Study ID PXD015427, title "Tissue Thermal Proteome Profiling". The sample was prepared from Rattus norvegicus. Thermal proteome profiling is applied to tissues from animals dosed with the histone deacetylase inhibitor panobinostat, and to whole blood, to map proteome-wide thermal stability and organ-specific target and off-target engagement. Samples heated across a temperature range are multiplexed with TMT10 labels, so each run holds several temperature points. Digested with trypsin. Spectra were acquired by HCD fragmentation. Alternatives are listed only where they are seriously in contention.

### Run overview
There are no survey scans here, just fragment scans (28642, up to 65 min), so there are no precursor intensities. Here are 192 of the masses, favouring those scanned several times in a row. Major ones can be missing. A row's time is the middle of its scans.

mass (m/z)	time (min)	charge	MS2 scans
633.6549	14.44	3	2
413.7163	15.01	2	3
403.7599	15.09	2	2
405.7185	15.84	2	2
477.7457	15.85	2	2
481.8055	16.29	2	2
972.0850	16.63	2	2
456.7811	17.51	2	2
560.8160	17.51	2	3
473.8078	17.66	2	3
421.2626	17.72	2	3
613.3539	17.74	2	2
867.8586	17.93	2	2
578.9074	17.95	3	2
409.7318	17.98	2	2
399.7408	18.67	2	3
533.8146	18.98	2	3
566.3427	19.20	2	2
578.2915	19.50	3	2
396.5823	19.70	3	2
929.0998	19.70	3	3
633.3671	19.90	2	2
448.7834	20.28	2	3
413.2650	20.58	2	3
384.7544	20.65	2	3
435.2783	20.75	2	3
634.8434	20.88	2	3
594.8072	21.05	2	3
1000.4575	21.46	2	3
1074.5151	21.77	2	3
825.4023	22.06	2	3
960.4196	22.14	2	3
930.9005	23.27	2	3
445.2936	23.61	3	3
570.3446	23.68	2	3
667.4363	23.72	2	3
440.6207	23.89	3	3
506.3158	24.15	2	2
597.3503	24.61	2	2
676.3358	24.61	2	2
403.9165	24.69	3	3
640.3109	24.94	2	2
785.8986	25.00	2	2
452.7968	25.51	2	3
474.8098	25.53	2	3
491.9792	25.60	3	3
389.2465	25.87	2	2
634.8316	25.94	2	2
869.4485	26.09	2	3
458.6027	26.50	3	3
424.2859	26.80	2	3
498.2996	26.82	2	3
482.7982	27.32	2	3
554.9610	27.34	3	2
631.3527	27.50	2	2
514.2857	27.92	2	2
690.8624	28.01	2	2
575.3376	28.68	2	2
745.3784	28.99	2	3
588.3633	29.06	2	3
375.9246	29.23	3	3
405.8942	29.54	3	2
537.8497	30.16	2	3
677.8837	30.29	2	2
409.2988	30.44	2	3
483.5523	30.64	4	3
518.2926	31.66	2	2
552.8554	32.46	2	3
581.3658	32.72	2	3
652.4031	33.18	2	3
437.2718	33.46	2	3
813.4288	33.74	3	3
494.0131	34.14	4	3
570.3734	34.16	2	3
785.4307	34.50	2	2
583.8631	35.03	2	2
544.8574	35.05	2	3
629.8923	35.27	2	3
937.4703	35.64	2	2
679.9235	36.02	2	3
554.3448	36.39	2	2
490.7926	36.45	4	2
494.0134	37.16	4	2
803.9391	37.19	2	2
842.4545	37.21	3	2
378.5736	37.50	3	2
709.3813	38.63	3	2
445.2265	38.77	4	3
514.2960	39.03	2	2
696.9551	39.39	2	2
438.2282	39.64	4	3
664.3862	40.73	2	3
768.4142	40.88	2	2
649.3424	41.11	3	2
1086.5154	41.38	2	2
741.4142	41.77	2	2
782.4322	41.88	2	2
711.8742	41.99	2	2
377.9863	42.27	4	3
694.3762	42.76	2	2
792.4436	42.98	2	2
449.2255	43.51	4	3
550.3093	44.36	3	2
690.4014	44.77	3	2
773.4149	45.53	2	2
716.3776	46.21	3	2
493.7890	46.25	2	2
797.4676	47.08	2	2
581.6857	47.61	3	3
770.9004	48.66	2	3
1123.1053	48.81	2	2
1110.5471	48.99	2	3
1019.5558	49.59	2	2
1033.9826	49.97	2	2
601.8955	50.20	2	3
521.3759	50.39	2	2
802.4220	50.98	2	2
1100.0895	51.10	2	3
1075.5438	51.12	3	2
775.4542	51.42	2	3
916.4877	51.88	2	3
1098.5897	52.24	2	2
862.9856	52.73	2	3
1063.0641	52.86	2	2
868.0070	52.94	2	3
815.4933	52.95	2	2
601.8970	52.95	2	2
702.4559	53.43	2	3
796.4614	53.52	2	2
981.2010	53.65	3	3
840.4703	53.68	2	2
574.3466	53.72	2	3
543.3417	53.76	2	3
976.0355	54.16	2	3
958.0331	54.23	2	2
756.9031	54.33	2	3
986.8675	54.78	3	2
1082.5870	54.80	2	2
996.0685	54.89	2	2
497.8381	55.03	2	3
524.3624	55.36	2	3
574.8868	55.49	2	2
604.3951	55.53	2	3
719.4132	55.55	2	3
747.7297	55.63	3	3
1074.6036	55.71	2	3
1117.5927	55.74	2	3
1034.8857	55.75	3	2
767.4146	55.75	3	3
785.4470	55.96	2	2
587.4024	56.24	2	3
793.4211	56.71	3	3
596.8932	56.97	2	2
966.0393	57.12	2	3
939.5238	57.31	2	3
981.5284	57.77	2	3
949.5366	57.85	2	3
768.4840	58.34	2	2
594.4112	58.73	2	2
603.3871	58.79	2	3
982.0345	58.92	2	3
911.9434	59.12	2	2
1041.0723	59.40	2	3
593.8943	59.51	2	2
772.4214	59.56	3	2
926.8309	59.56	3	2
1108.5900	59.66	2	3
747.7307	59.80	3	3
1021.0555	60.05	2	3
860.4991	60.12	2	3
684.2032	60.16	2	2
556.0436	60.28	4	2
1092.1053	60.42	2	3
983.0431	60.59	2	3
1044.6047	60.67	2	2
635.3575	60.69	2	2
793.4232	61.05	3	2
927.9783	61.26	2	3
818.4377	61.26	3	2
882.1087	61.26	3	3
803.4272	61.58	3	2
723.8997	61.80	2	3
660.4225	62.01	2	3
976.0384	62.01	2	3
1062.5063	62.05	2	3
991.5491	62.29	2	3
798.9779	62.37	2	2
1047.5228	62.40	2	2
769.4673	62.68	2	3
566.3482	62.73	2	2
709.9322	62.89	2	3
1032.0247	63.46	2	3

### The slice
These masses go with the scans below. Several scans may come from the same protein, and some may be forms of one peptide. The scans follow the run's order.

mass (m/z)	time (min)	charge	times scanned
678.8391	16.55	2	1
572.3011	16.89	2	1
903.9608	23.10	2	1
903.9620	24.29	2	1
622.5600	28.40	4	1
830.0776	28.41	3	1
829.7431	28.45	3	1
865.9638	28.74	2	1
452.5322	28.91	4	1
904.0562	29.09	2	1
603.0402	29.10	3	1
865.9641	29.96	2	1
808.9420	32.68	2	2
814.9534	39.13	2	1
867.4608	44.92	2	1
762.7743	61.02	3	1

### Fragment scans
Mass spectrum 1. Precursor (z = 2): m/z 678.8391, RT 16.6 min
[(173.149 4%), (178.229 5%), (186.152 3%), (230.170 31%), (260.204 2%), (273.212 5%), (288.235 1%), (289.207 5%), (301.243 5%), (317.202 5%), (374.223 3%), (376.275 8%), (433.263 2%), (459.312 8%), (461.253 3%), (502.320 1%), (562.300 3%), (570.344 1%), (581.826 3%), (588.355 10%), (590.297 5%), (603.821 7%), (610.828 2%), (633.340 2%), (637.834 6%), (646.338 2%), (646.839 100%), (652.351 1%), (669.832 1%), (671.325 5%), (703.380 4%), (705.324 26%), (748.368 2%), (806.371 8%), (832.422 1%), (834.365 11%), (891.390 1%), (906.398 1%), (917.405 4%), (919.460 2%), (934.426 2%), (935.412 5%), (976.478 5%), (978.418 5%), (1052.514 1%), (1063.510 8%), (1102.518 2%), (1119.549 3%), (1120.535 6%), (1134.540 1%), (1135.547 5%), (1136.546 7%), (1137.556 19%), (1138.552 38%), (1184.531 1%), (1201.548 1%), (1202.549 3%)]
Candidate sequences:
- (tmt)-SGSEDEM(ox)K(tmt) | confident, 99%
Source protein: Calmegin (Clgn, D3ZFS2)
Explained peaks: 376.28 y1; 652.35 y3; 317.20 b1; 374.22 b2; 461.25 b3; 590.30 b4; 705.32 b5; 834.37 b6; 459.31 y2-CH4SO; 588.36 y3-CH4SO; 703.38 y4-CH4SO; 832.42 y5-CH4SO; 919.46 y6-CH4SO; 976.48 y7-CH4SO; 917.41 b7-CH4SO; 289.21 a1; 433.26 a3; 562.30 a4; 806.37 a6; 646.84 parent-CH4SO^2+; 669.83 parent-H2O^2+; 230.17 cleaved tag

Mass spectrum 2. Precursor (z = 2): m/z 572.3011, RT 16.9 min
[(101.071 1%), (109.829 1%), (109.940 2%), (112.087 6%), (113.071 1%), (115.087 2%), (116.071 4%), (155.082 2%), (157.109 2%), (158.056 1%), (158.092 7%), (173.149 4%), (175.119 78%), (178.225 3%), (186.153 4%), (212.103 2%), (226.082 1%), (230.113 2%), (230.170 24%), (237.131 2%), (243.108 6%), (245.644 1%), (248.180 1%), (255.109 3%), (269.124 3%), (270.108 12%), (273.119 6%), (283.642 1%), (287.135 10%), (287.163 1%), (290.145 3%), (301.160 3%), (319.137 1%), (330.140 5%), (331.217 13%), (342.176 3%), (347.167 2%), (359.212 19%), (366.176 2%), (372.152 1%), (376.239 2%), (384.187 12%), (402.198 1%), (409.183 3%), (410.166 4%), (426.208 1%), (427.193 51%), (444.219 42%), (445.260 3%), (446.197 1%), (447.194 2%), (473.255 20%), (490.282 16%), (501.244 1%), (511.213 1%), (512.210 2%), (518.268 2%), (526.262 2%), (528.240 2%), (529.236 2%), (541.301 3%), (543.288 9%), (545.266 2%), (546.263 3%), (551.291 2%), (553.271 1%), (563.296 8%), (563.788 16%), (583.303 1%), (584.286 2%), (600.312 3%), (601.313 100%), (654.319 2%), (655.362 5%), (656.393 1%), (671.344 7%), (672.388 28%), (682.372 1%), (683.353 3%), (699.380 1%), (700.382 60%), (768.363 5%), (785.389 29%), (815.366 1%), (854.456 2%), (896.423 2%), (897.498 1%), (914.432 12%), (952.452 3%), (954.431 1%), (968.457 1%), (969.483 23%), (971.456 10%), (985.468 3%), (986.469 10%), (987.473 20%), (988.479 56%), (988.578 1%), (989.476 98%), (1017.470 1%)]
Candidate sequences:
- (tmt)-ENQVPGDR | confident, 99%
Source protein: Calmegin (Clgn, D3ZFS2)
Explained peaks: 175.12 y1; 290.15 y2; 347.17 y3; 444.22 y4; 543.29 y5; 671.34 y6; 785.39 y7; 359.21 b1; 473.26 b2; 601.31 b3; 700.38 b4; 854.46 b6; 969.48 b7; 157.11 y1-H2O; 158.09 y1-NH3; 273.12 y2-NH3; 330.14 y3-NH3; 426.21 y4-H2O; 427.19 y4-NH3; 526.26 y5-NH3; 654.32 y6-NH3; 768.36 y7-NH3; 583.30 b3-H2O; 584.29 b3-NH3; 682.37 b4-H2O; 683.35 b4-NH3; 952.45 b7-NH3; 331.22 a1; 445.26 a2; 672.39 a4; 563.30 parent-H2O^2+; 563.79 parent-NH3^2+; 155.08 int. PG; 243.11 int. NQ; 270.11 int. PGD; 342.18 int. NQV; 101.07 imm(Q); 112.09 imm(R-NH3); 230.17 cleaved tag

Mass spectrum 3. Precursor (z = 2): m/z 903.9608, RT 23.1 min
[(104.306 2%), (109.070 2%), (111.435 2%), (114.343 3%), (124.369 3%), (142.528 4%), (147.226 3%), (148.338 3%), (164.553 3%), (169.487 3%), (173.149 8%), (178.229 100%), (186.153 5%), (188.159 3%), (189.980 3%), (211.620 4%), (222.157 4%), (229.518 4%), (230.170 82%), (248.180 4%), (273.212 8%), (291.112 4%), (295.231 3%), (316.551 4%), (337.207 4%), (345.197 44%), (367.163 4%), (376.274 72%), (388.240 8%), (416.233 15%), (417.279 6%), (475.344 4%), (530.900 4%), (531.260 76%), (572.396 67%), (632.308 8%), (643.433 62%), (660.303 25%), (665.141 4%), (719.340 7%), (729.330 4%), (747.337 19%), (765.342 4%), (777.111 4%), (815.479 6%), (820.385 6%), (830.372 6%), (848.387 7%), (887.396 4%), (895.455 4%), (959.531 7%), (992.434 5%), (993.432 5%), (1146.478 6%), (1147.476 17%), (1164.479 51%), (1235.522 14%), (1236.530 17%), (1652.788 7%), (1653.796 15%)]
Candidate sequences:
- (tmt)-DADESTGSGDAPVK(tmt) | confident, 99%
Source protein: Calmegin (Clgn, D3ZFS2)
Explained peaks: 376.27 y1; 475.34 y2; 572.40 y3; 643.43 y4; 815.48 y6; 959.53 y8; 345.20 b1; 416.23 b2; 531.26 b3; 660.30 b4; 747.34 b5; 848.39 b6; 992.43 b8; 1164.48 b10; 1235.52 b11; 729.33 b5-H2O; 830.37 b6-H2O; 887.40 b7-H2O; 1146.48 b10-H2O; 388.24 a2; 632.31 a4; 719.34 a5; 820.39 a6; 230.17 cleaved tag; 993.43 b8 M+1; 1236.53 b11 M+1

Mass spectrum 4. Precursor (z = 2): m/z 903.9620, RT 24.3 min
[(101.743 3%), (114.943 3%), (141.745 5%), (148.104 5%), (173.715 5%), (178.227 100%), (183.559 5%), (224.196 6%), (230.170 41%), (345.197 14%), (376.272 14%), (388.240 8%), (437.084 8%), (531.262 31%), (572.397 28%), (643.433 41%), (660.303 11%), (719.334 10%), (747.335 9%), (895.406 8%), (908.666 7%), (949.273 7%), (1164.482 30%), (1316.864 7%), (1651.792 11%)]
Same precursor as scan 3. Shared peaks include that scan's b1, b3, b4, b5, b10, y1, y3 and y4.
Candidate sequences:
- (tmt)-DADESTGSGDAPVK(tmt) | confident, 99%
Source protein: Calmegin (Clgn, D3ZFS2)
Explained peaks: 376.27 y1; 572.40 y3; 643.43 y4; 345.20 b1; 531.26 b3; 660.30 b4; 747.34 b5; 1164.48 b10; 388.24 a2; 230.17 cleaved tag

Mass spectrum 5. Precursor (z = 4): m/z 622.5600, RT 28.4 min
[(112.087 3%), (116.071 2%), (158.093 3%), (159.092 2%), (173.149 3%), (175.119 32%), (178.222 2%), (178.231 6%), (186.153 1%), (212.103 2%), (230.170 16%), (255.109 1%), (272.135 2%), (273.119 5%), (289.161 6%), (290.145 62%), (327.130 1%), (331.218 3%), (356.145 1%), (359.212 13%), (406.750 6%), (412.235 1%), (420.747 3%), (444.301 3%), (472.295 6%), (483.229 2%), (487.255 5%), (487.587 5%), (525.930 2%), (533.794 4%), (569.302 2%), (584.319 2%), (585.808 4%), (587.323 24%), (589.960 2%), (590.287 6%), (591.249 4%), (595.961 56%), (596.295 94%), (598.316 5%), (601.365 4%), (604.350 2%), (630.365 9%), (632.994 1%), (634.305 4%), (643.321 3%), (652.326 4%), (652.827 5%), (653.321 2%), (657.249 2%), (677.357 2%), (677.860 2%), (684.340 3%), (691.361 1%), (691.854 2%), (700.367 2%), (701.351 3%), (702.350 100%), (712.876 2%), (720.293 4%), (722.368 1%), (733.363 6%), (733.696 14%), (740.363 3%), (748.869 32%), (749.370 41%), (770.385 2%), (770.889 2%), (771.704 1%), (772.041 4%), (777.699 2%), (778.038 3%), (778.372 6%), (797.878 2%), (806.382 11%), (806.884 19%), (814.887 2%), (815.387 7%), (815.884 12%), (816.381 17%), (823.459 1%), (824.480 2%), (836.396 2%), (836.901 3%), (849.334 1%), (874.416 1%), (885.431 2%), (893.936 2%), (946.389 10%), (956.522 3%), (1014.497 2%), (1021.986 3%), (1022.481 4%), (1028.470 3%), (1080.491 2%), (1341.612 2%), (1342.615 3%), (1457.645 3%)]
Candidate sequences:
- (tmt)-EIDDPNDRK(tmt)PEEWDDR | confident, 99%
Source protein: Calmegin (Clgn, D3ZFS2)
Explained peaks: 175.12 y1; 290.15 y2; 591.25 y4; 720.29 y5; 849.33 y6; 946.39 y7; 652.33 y8^2+; 487.26 y9^3+; 595.96 y12^3+; 634.31 y13^3+; 359.21 b1; 472.30 b2; 587.32 b3; 702.35 b4; 1028.47 b7; 632.99 b12^3+; 733.36 b14^3+; 771.70 b15^3+; 158.09 y1-NH3; 272.14 y2-H2O; 273.12 y2-NH3; 643.32 y8-H2O^2+; 836.40 y11-NH3^2+; 684.34 b4-H2O; 331.22 a1; 444.30 a2; 212.10 int. PN; 327.13 int. DPN; 356.15 int. PEE; 483.23 int. PNDR; 657.25 int. PEEWD; 112.09 imm(R-NH3); 159.09 imm(W); 230.17 cleaved tag; 487.59 y9^3+ M+1; 596.30 y12^3+ M+1; 652.83 y8^2+ M+1; 733.70 b14^3+ M+1; 772.04 b15^3+ M+1; 836.90 y11-NH3^2+ M+1

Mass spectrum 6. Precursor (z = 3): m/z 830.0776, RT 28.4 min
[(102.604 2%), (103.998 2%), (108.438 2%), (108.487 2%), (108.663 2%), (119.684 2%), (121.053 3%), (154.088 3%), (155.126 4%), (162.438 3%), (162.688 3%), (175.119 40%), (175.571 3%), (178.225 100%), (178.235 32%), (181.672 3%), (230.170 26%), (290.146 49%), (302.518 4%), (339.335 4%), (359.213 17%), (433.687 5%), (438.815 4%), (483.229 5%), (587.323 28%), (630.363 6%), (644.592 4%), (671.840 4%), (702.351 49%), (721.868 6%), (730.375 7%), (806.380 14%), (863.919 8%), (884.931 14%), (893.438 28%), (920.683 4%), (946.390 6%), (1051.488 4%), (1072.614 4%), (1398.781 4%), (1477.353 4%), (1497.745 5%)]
Candidate sequences:
- (tmt)-EIDDPNDRK(tmt)PEEWDDR as its M+1 isotope | fairly confident, 90%
Source protein: Calmegin (Clgn, D3ZFS2)
Explained peaks: 175.12 y1; 290.15 y2; 946.39 y7; 730.38 y9^2+; 893.44 y12^2+; 359.21 b1; 587.32 b3; 702.35 b4; 721.87 y9-NH3^2+; 884.93 y12-NH3^2+; 483.23 int. PNDR; 230.17 cleaved tag

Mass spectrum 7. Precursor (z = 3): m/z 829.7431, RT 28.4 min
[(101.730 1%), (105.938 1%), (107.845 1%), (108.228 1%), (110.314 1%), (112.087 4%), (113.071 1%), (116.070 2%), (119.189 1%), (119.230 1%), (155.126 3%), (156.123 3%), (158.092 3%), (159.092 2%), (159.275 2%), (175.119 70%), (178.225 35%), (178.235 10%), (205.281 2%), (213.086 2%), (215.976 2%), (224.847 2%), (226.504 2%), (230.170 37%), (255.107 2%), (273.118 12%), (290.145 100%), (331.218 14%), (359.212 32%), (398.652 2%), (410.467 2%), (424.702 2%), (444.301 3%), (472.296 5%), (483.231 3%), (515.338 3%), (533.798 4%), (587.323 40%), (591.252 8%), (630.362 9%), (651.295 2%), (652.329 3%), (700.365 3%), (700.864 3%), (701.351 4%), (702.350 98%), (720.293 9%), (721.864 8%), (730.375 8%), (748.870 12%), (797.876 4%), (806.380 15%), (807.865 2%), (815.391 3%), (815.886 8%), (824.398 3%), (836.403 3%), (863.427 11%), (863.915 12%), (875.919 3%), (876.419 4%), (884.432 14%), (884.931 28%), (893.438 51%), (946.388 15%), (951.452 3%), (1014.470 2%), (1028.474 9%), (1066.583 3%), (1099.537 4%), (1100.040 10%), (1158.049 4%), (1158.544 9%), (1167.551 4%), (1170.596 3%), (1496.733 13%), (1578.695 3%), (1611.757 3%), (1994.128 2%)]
The same neutral mass as scan 5, at another charge and at about the same time. The peaks in common include scan 5's b4, b7, y1, y2, y4, y5, y7 and y8^2+.
Candidate sequences:
- (tmt)-EIDDPNDRK(tmt)PEEWDDR | confident, 99%
Source protein: Calmegin (Clgn, D3ZFS2)
Explained peaks: 175.12 y1; 290.15 y2; 591.25 y4; 720.29 y5; 946.39 y7; 652.33 y8^2+; 730.38 y9^2+; 893.44 y12^2+; 359.21 b1; 472.30 b2; 587.32 b3; 702.35 b4; 1028.47 b7; 1099.54 b14^2+; 158.09 y1-NH3; 273.12 y2-NH3; 721.86 y9-NH3^2+; 836.40 y11-NH3^2+; 884.43 y12-H2O^2+; 884.93 y12-NH3^2+; 1167.55 b8-NH3; 331.22 a1; 444.30 a2; 213.09 int. DP; 483.23 int. PNDR; 112.09 imm(R-NH3); 159.09 imm(W); 230.17 cleaved tag

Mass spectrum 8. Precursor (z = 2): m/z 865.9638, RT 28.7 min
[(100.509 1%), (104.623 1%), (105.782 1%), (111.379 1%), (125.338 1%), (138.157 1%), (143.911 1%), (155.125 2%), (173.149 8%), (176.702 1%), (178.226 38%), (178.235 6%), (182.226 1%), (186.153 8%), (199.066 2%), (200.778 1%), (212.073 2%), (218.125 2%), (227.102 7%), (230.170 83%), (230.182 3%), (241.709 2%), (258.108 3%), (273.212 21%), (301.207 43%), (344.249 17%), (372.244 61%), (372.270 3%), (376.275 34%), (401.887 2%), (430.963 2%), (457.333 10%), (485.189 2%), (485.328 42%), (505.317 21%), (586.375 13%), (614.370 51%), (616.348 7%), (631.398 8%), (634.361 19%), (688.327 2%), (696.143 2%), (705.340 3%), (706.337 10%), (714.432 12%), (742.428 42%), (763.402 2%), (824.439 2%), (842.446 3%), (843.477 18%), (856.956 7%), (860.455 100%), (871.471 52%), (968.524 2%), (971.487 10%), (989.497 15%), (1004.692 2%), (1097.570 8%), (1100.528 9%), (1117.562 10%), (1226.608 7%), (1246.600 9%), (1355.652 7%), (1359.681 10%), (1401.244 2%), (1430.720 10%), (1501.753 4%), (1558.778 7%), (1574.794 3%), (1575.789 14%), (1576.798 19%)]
Candidate sequences:
- (tmt)-AALEQEPEEEK(tmt) | confident, 99%
Source protein: Calmegin (Clgn, D3ZFS2)
Explained peaks: 376.28 y1; 505.32 y2; 634.36 y3; 763.40 y4; 860.46 y5; 989.50 y6; 1117.56 y7; 1246.60 y8; 1359.68 y9; 1430.72 y10; 301.21 b1; 372.24 b2; 485.33 b3; 614.37 b4; 742.43 b5; 871.47 b6; 968.52 b7; 1097.57 b8; 1226.61 b9; 1355.65 b10; 616.35 y3-H2O; 842.45 y5-H2O; 971.49 y6-H2O; 1100.53 y7-NH3; 273.21 a1; 344.25 a2; 457.33 a3; 586.38 a4; 714.43 a5; 843.48 a6; 856.96 parent-H2O^2+; 227.10 int. EP; 258.11 int. EQ; 485.19 int. EPEE; 230.17 cleaved tag

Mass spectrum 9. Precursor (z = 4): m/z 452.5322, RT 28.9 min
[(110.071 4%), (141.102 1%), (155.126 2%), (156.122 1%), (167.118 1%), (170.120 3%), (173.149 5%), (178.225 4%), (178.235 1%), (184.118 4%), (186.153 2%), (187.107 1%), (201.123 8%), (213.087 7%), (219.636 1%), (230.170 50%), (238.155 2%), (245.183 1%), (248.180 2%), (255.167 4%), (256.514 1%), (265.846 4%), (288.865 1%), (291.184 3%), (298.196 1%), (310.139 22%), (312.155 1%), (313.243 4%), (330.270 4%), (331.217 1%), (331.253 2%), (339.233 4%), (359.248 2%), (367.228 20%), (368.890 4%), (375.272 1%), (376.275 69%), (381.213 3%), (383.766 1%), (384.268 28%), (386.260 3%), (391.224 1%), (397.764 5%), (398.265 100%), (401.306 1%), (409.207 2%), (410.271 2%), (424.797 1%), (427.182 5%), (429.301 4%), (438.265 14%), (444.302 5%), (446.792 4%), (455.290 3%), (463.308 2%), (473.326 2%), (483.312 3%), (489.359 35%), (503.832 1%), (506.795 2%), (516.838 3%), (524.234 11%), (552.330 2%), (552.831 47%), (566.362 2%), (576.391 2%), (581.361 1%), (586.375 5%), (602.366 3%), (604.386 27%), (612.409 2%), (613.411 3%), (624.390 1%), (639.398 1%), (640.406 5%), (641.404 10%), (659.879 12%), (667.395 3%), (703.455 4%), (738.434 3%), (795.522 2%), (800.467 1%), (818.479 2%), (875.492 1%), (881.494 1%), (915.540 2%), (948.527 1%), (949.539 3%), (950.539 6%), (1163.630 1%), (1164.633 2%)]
Candidate sequences:
- (tmt)-HAK(tmt)PPDVDLK(tmt) | confident, 99%
Source protein: Calmegin (Clgn, D3ZFS2)
Explained peaks: 376.28 y1; 489.36 y2; 245.18 y2^2+; 604.39 y3; 703.46 y4; 818.48 y5; 915.54 y6; 506.80 y7^2+; 367.23 b1; 184.12 b1^2+; 438.27 b2; 219.64 b2^2+; 795.52 b3; 398.27 b3^2+; 265.85 b3^3+; 446.79 b4^2+; 298.20 b4^3+; 552.83 b6^2+; 368.89 b6^3+; 602.37 b7^2+; 659.88 b8^2+; 359.25 y1-NH3; 586.38 y3-H2O; 800.47 y5-H2O; 339.23 a1; 410.27 a2; 213.09 int. PD; 310.14 int. PPD; 312.16 int. PDV; 401.31 int. AK(tmt)-CO; 409.21 int. PPDV; 427.18 int. PDVD; 429.30 int. AK(tmt); 524.23 int. PPDVD; 667.40 int. K(tmt)PPD; 110.07 imm(H); 230.17 cleaved tag

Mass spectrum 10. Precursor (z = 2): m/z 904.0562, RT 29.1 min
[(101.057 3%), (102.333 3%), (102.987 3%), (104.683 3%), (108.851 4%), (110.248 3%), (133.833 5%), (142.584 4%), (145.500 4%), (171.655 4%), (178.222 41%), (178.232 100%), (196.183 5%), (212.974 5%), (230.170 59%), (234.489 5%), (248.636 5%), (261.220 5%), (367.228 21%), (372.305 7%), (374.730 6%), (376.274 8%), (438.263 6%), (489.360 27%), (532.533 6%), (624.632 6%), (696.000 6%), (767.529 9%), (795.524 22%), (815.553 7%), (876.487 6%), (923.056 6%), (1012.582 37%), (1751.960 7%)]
Same neutral mass as scan 9, in a different charge state and at about the same time. Shared peaks include that scan's b1, b2, b3, y1 and y2.
Candidate sequences:
- (tmt)-HAK(tmt)PPDVDLK(tmt) | confident, 98%
Source protein: Calmegin (Clgn, D3ZFS2)
Explained peaks: 376.27 y1; 489.36 y2; 1012.58 y7; 367.23 b1; 438.26 b2; 795.52 b3; 767.53 a3; 230.17 cleaved tag

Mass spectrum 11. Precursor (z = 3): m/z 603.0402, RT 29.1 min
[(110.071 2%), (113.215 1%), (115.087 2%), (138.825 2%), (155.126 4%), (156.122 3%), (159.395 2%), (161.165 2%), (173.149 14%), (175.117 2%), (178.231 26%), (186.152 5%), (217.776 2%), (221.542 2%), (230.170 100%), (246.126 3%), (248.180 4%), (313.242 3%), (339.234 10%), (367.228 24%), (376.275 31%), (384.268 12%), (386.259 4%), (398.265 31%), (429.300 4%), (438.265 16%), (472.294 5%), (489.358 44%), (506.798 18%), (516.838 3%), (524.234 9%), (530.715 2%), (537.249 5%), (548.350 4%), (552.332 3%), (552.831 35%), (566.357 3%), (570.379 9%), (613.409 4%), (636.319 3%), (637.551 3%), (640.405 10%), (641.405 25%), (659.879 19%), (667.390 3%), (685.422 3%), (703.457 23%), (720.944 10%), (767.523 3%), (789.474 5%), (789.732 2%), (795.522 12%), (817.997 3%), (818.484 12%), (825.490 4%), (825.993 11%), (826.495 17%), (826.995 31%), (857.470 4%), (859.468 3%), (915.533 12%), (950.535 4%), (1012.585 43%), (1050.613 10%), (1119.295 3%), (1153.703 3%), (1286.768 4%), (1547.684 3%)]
Same neutral mass as scan 9, in a different charge state and at about the same time. Recurring here: scan 9's b6^2+, b8^2+, y1, y2, y4, y5, y6 and y7^2+.
Candidate sequences:
- (tmt)-HAK(tmt)PPDVDLK(tmt) | confident, 99%
Source protein: Calmegin (Clgn, D3ZFS2)
Explained peaks: 376.28 y1; 489.36 y2; 703.46 y4; 818.48 y5; 915.53 y6; 1012.59 y7; 506.80 y7^2+; 685.42 y8^2+; 720.94 y9^2+; 367.23 b1; 438.27 b2; 795.52 b3; 398.27 b3^2+; 552.83 b6^2+; 659.88 b8^2+; 339.23 a1; 767.52 a3; 429.30 int. AK(tmt); 524.23 int. PPDVD; 110.07 imm(H); 230.17 cleaved tag

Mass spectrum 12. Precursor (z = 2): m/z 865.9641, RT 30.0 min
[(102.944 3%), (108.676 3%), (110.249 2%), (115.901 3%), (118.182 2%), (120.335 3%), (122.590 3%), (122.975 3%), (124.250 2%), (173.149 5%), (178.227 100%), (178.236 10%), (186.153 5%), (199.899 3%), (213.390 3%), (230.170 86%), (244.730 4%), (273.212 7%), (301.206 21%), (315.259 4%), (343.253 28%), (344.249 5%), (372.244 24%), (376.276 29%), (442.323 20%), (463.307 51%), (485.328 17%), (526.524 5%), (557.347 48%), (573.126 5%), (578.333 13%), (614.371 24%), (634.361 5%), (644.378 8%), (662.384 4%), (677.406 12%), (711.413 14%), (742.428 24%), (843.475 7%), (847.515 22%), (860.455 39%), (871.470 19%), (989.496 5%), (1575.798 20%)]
Same precursor as scan 8. The peaks in common include scan 8's b3, b4, b5, b6, y1, y3, y5 and y6.
Candidate sequences:
- (tmt)-AALEQEPEEEK(tmt) | confident, 99%
Source protein: Calmegin (Clgn, D3ZFS2)
Explained peaks: 376.28 y1; 634.36 y3; 860.46 y5; 989.50 y6; 301.21 b1; 372.24 b2; 485.33 b3; 614.37 b4; 742.43 b5; 871.47 b6; 273.21 a1; 344.25 a2; 843.48 a6; 230.17 cleaved tag

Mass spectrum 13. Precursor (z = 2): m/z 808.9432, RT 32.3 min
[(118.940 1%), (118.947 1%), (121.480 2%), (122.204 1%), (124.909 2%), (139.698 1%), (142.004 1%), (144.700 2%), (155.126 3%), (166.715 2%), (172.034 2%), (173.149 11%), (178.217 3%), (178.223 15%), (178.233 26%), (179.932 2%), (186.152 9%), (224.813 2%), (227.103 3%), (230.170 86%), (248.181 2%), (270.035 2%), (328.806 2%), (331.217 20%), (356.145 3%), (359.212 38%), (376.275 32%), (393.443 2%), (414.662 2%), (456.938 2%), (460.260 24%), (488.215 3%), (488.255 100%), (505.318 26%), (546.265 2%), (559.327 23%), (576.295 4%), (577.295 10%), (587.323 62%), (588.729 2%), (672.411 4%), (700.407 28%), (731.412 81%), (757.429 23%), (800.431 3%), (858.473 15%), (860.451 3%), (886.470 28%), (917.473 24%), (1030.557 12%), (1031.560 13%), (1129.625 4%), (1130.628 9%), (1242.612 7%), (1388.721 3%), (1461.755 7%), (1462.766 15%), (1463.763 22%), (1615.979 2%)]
Candidate sequences:
- (tmt)-EEVIGEPEEK(tmt) | confident, 99%
Source protein: Calmegin (Clgn, D3ZFS2)
Explained peaks: 376.28 y1; 505.32 y2; 731.41 y4; 860.45 y5; 917.47 y6; 1030.56 y7; 1129.63 y8; 359.21 b1; 488.26 b2; 587.32 b3; 700.41 b4; 757.43 b5; 886.47 b6; 331.22 a1; 460.26 a2; 559.33 a3; 672.41 a4; 858.47 a6; 800.43 parent-NH3^2+; 227.10 int. EP; 356.15 int. EPE; 230.17 cleaved tag; 1031.56 y7 M+1

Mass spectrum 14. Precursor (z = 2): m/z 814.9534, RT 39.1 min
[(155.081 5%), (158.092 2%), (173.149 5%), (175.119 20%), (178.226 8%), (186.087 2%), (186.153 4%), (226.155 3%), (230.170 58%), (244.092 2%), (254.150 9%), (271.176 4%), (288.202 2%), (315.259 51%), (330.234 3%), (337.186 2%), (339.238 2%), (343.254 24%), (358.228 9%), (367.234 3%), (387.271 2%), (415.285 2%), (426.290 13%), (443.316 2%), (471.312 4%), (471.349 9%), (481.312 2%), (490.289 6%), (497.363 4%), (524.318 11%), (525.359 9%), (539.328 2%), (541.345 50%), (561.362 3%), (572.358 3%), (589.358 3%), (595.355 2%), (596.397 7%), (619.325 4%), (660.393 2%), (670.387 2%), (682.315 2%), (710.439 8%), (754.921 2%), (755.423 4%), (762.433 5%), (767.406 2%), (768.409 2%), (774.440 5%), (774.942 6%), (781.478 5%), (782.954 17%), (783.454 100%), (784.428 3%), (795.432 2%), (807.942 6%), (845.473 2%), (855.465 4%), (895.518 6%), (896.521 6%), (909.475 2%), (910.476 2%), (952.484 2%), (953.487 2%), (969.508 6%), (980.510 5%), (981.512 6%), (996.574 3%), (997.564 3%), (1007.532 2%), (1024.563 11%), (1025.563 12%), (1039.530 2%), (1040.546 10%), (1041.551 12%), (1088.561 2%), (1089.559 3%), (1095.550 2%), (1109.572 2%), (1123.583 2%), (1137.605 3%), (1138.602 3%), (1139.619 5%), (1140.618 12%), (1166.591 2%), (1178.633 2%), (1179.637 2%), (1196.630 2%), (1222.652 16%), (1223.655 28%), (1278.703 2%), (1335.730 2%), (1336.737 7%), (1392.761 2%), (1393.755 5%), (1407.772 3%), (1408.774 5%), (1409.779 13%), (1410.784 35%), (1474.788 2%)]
Candidate sequences:
- (tmt)-IM(ox)VANANEPGVLR | confident, 99%
Source protein: Calmegin (Clgn, D3ZFS2)
Explained peaks: 175.12 y1; 288.20 y2; 387.27 y3; 541.35 y5; 670.39 y6; 784.43 y7; 855.47 y8; 969.51 y9; 1040.55 y10; 1139.62 y11; 343.25 b1; 490.29 b2; 589.36 b3; 660.39 b4; 774.44 b5; 845.47 b6; 1088.56 b8; 158.09 y1-NH3; 271.18 y2-NH3; 524.32 y5-NH3; 767.41 y7-NH3; 952.48 y9-NH3; 1222.65 y12-CH4SO; 426.29 b2-CH4SO; 525.36 b3-CH4SO; 596.40 b4-CH4SO; 710.44 b5-CH4SO; 781.48 b6-CH4SO; 895.52 b7-CH4SO; 1024.56 b8-CH4SO; 1178.63 b10-CH4SO; 315.26 a1; 561.36 a3; 782.95 parent-CH4SO^2+; 254.15 int. PGV; 367.23 int. PGVL; 230.17 cleaved tag; 896.52 b7-CH4SO M+1; 953.49 y9-NH3 M+1; 1025.56 b8-CH4SO M+1; 1041.55 y10 M+1; 1179.64 b10-CH4SO M+1

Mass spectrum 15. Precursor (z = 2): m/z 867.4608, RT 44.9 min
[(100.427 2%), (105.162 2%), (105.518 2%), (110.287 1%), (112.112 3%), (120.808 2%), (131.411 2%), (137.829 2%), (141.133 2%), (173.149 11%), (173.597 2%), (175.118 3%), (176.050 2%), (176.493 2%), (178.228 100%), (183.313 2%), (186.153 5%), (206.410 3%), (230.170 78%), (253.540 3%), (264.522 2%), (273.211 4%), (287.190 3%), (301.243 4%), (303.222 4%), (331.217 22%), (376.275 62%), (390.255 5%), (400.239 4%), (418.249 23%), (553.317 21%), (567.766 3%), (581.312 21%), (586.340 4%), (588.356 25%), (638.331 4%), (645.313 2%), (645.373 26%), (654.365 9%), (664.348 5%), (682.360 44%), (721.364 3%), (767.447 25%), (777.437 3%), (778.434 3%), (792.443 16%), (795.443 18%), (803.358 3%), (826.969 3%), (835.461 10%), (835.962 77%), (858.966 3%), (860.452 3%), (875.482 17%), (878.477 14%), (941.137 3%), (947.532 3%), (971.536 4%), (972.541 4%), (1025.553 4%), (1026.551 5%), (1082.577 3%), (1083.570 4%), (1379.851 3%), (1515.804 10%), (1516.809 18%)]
Candidate sequences:
- (tmt)-TSYTIM(ox)FGPDK(tmt) | confident, 99%
Source protein: Calmegin (Clgn, D3ZFS2)
Explained peaks: 376.28 y1; 588.36 y3; 645.37 y4; 792.44 y5; 331.22 b1; 418.25 b2; 581.31 b3; 682.36 b4; 795.44 b5; 875.48 y6-CH4SO; 400.24 b2-H2O; 664.35 b4-H2O; 777.44 b5-H2O; 878.48 b6-CH4SO; 1025.55 b7-CH4SO; 303.22 a1; 390.26 a2; 553.32 a3; 654.37 a4; 767.45 a5; 835.46 parent-CH4SO^2+; 230.17 cleaved tag; 778.43 b5-H2O M+1

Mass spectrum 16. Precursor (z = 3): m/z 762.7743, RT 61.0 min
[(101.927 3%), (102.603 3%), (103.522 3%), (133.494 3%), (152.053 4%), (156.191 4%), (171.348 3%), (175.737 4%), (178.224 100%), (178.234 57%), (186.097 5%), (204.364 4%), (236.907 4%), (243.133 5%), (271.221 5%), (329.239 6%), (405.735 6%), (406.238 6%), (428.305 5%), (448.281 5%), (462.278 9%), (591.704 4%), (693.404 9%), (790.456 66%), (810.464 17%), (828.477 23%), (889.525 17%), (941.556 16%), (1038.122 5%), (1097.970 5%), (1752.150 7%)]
Candidate sequences:
- (tmt)-VVNQGTLLEDVVPPINPPR | fairly confident, 90%
Source protein: Calmegin (Clgn, D3ZFS2)
Explained peaks: 693.40 y6; 790.46 y7; 889.53 y8; 329.24 b1; 428.31 b2; 828.48 b6; 941.56 b7; 810.46 b6-H2O

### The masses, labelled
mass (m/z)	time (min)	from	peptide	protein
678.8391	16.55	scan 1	(tmt)-SGSEDEM(ox)K(tmt)	Clgn
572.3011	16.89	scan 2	(tmt)-ENQVPGDR	Clgn
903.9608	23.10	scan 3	(tmt)-DADESTGSGDAPVK(tmt)	Clgn
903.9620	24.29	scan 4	(tmt)-DADESTGSGDAPVK(tmt)	Clgn
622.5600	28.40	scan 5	(tmt)-EIDDPNDRK(tmt)PEEWDDR	Clgn
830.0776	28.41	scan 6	(tmt)-EIDDPNDRK(tmt)PEEWDDR as its M+1 isotope	Clgn
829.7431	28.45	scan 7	(tmt)-EIDDPNDRK(tmt)PEEWDDR	Clgn
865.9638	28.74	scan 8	(tmt)-AALEQEPEEEK(tmt)	Clgn
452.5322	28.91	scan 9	(tmt)-HAK(tmt)PPDVDLK(tmt)	Clgn
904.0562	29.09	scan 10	(tmt)-HAK(tmt)PPDVDLK(tmt)	Clgn
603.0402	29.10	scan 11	(tmt)-HAK(tmt)PPDVDLK(tmt)	Clgn
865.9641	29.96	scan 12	(tmt)-AALEQEPEEEK(tmt)	Clgn
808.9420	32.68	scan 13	(tmt)-EEVIGEPEEK(tmt)	Clgn
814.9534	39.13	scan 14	(tmt)-IM(ox)VANANEPGVLR	Clgn
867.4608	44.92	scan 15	(tmt)-TSYTIM(ox)FGPDK(tmt)	Clgn
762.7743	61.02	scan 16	(tmt)-VVNQGTLLEDVVPPINPPR	Clgn

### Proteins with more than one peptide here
- Scans 1, 2, 3, 4, 5, 6, 7, 8, 9, 10, 11, 12, 13, 14, 15 and 16: 10 peptides of Calmegin (Clgn, D3ZFS2). These scans cover residues 102-109, 174-184, 209-218, 247-281, 448-460, 517-527, 552-561 and 581-602 of its 612 residues.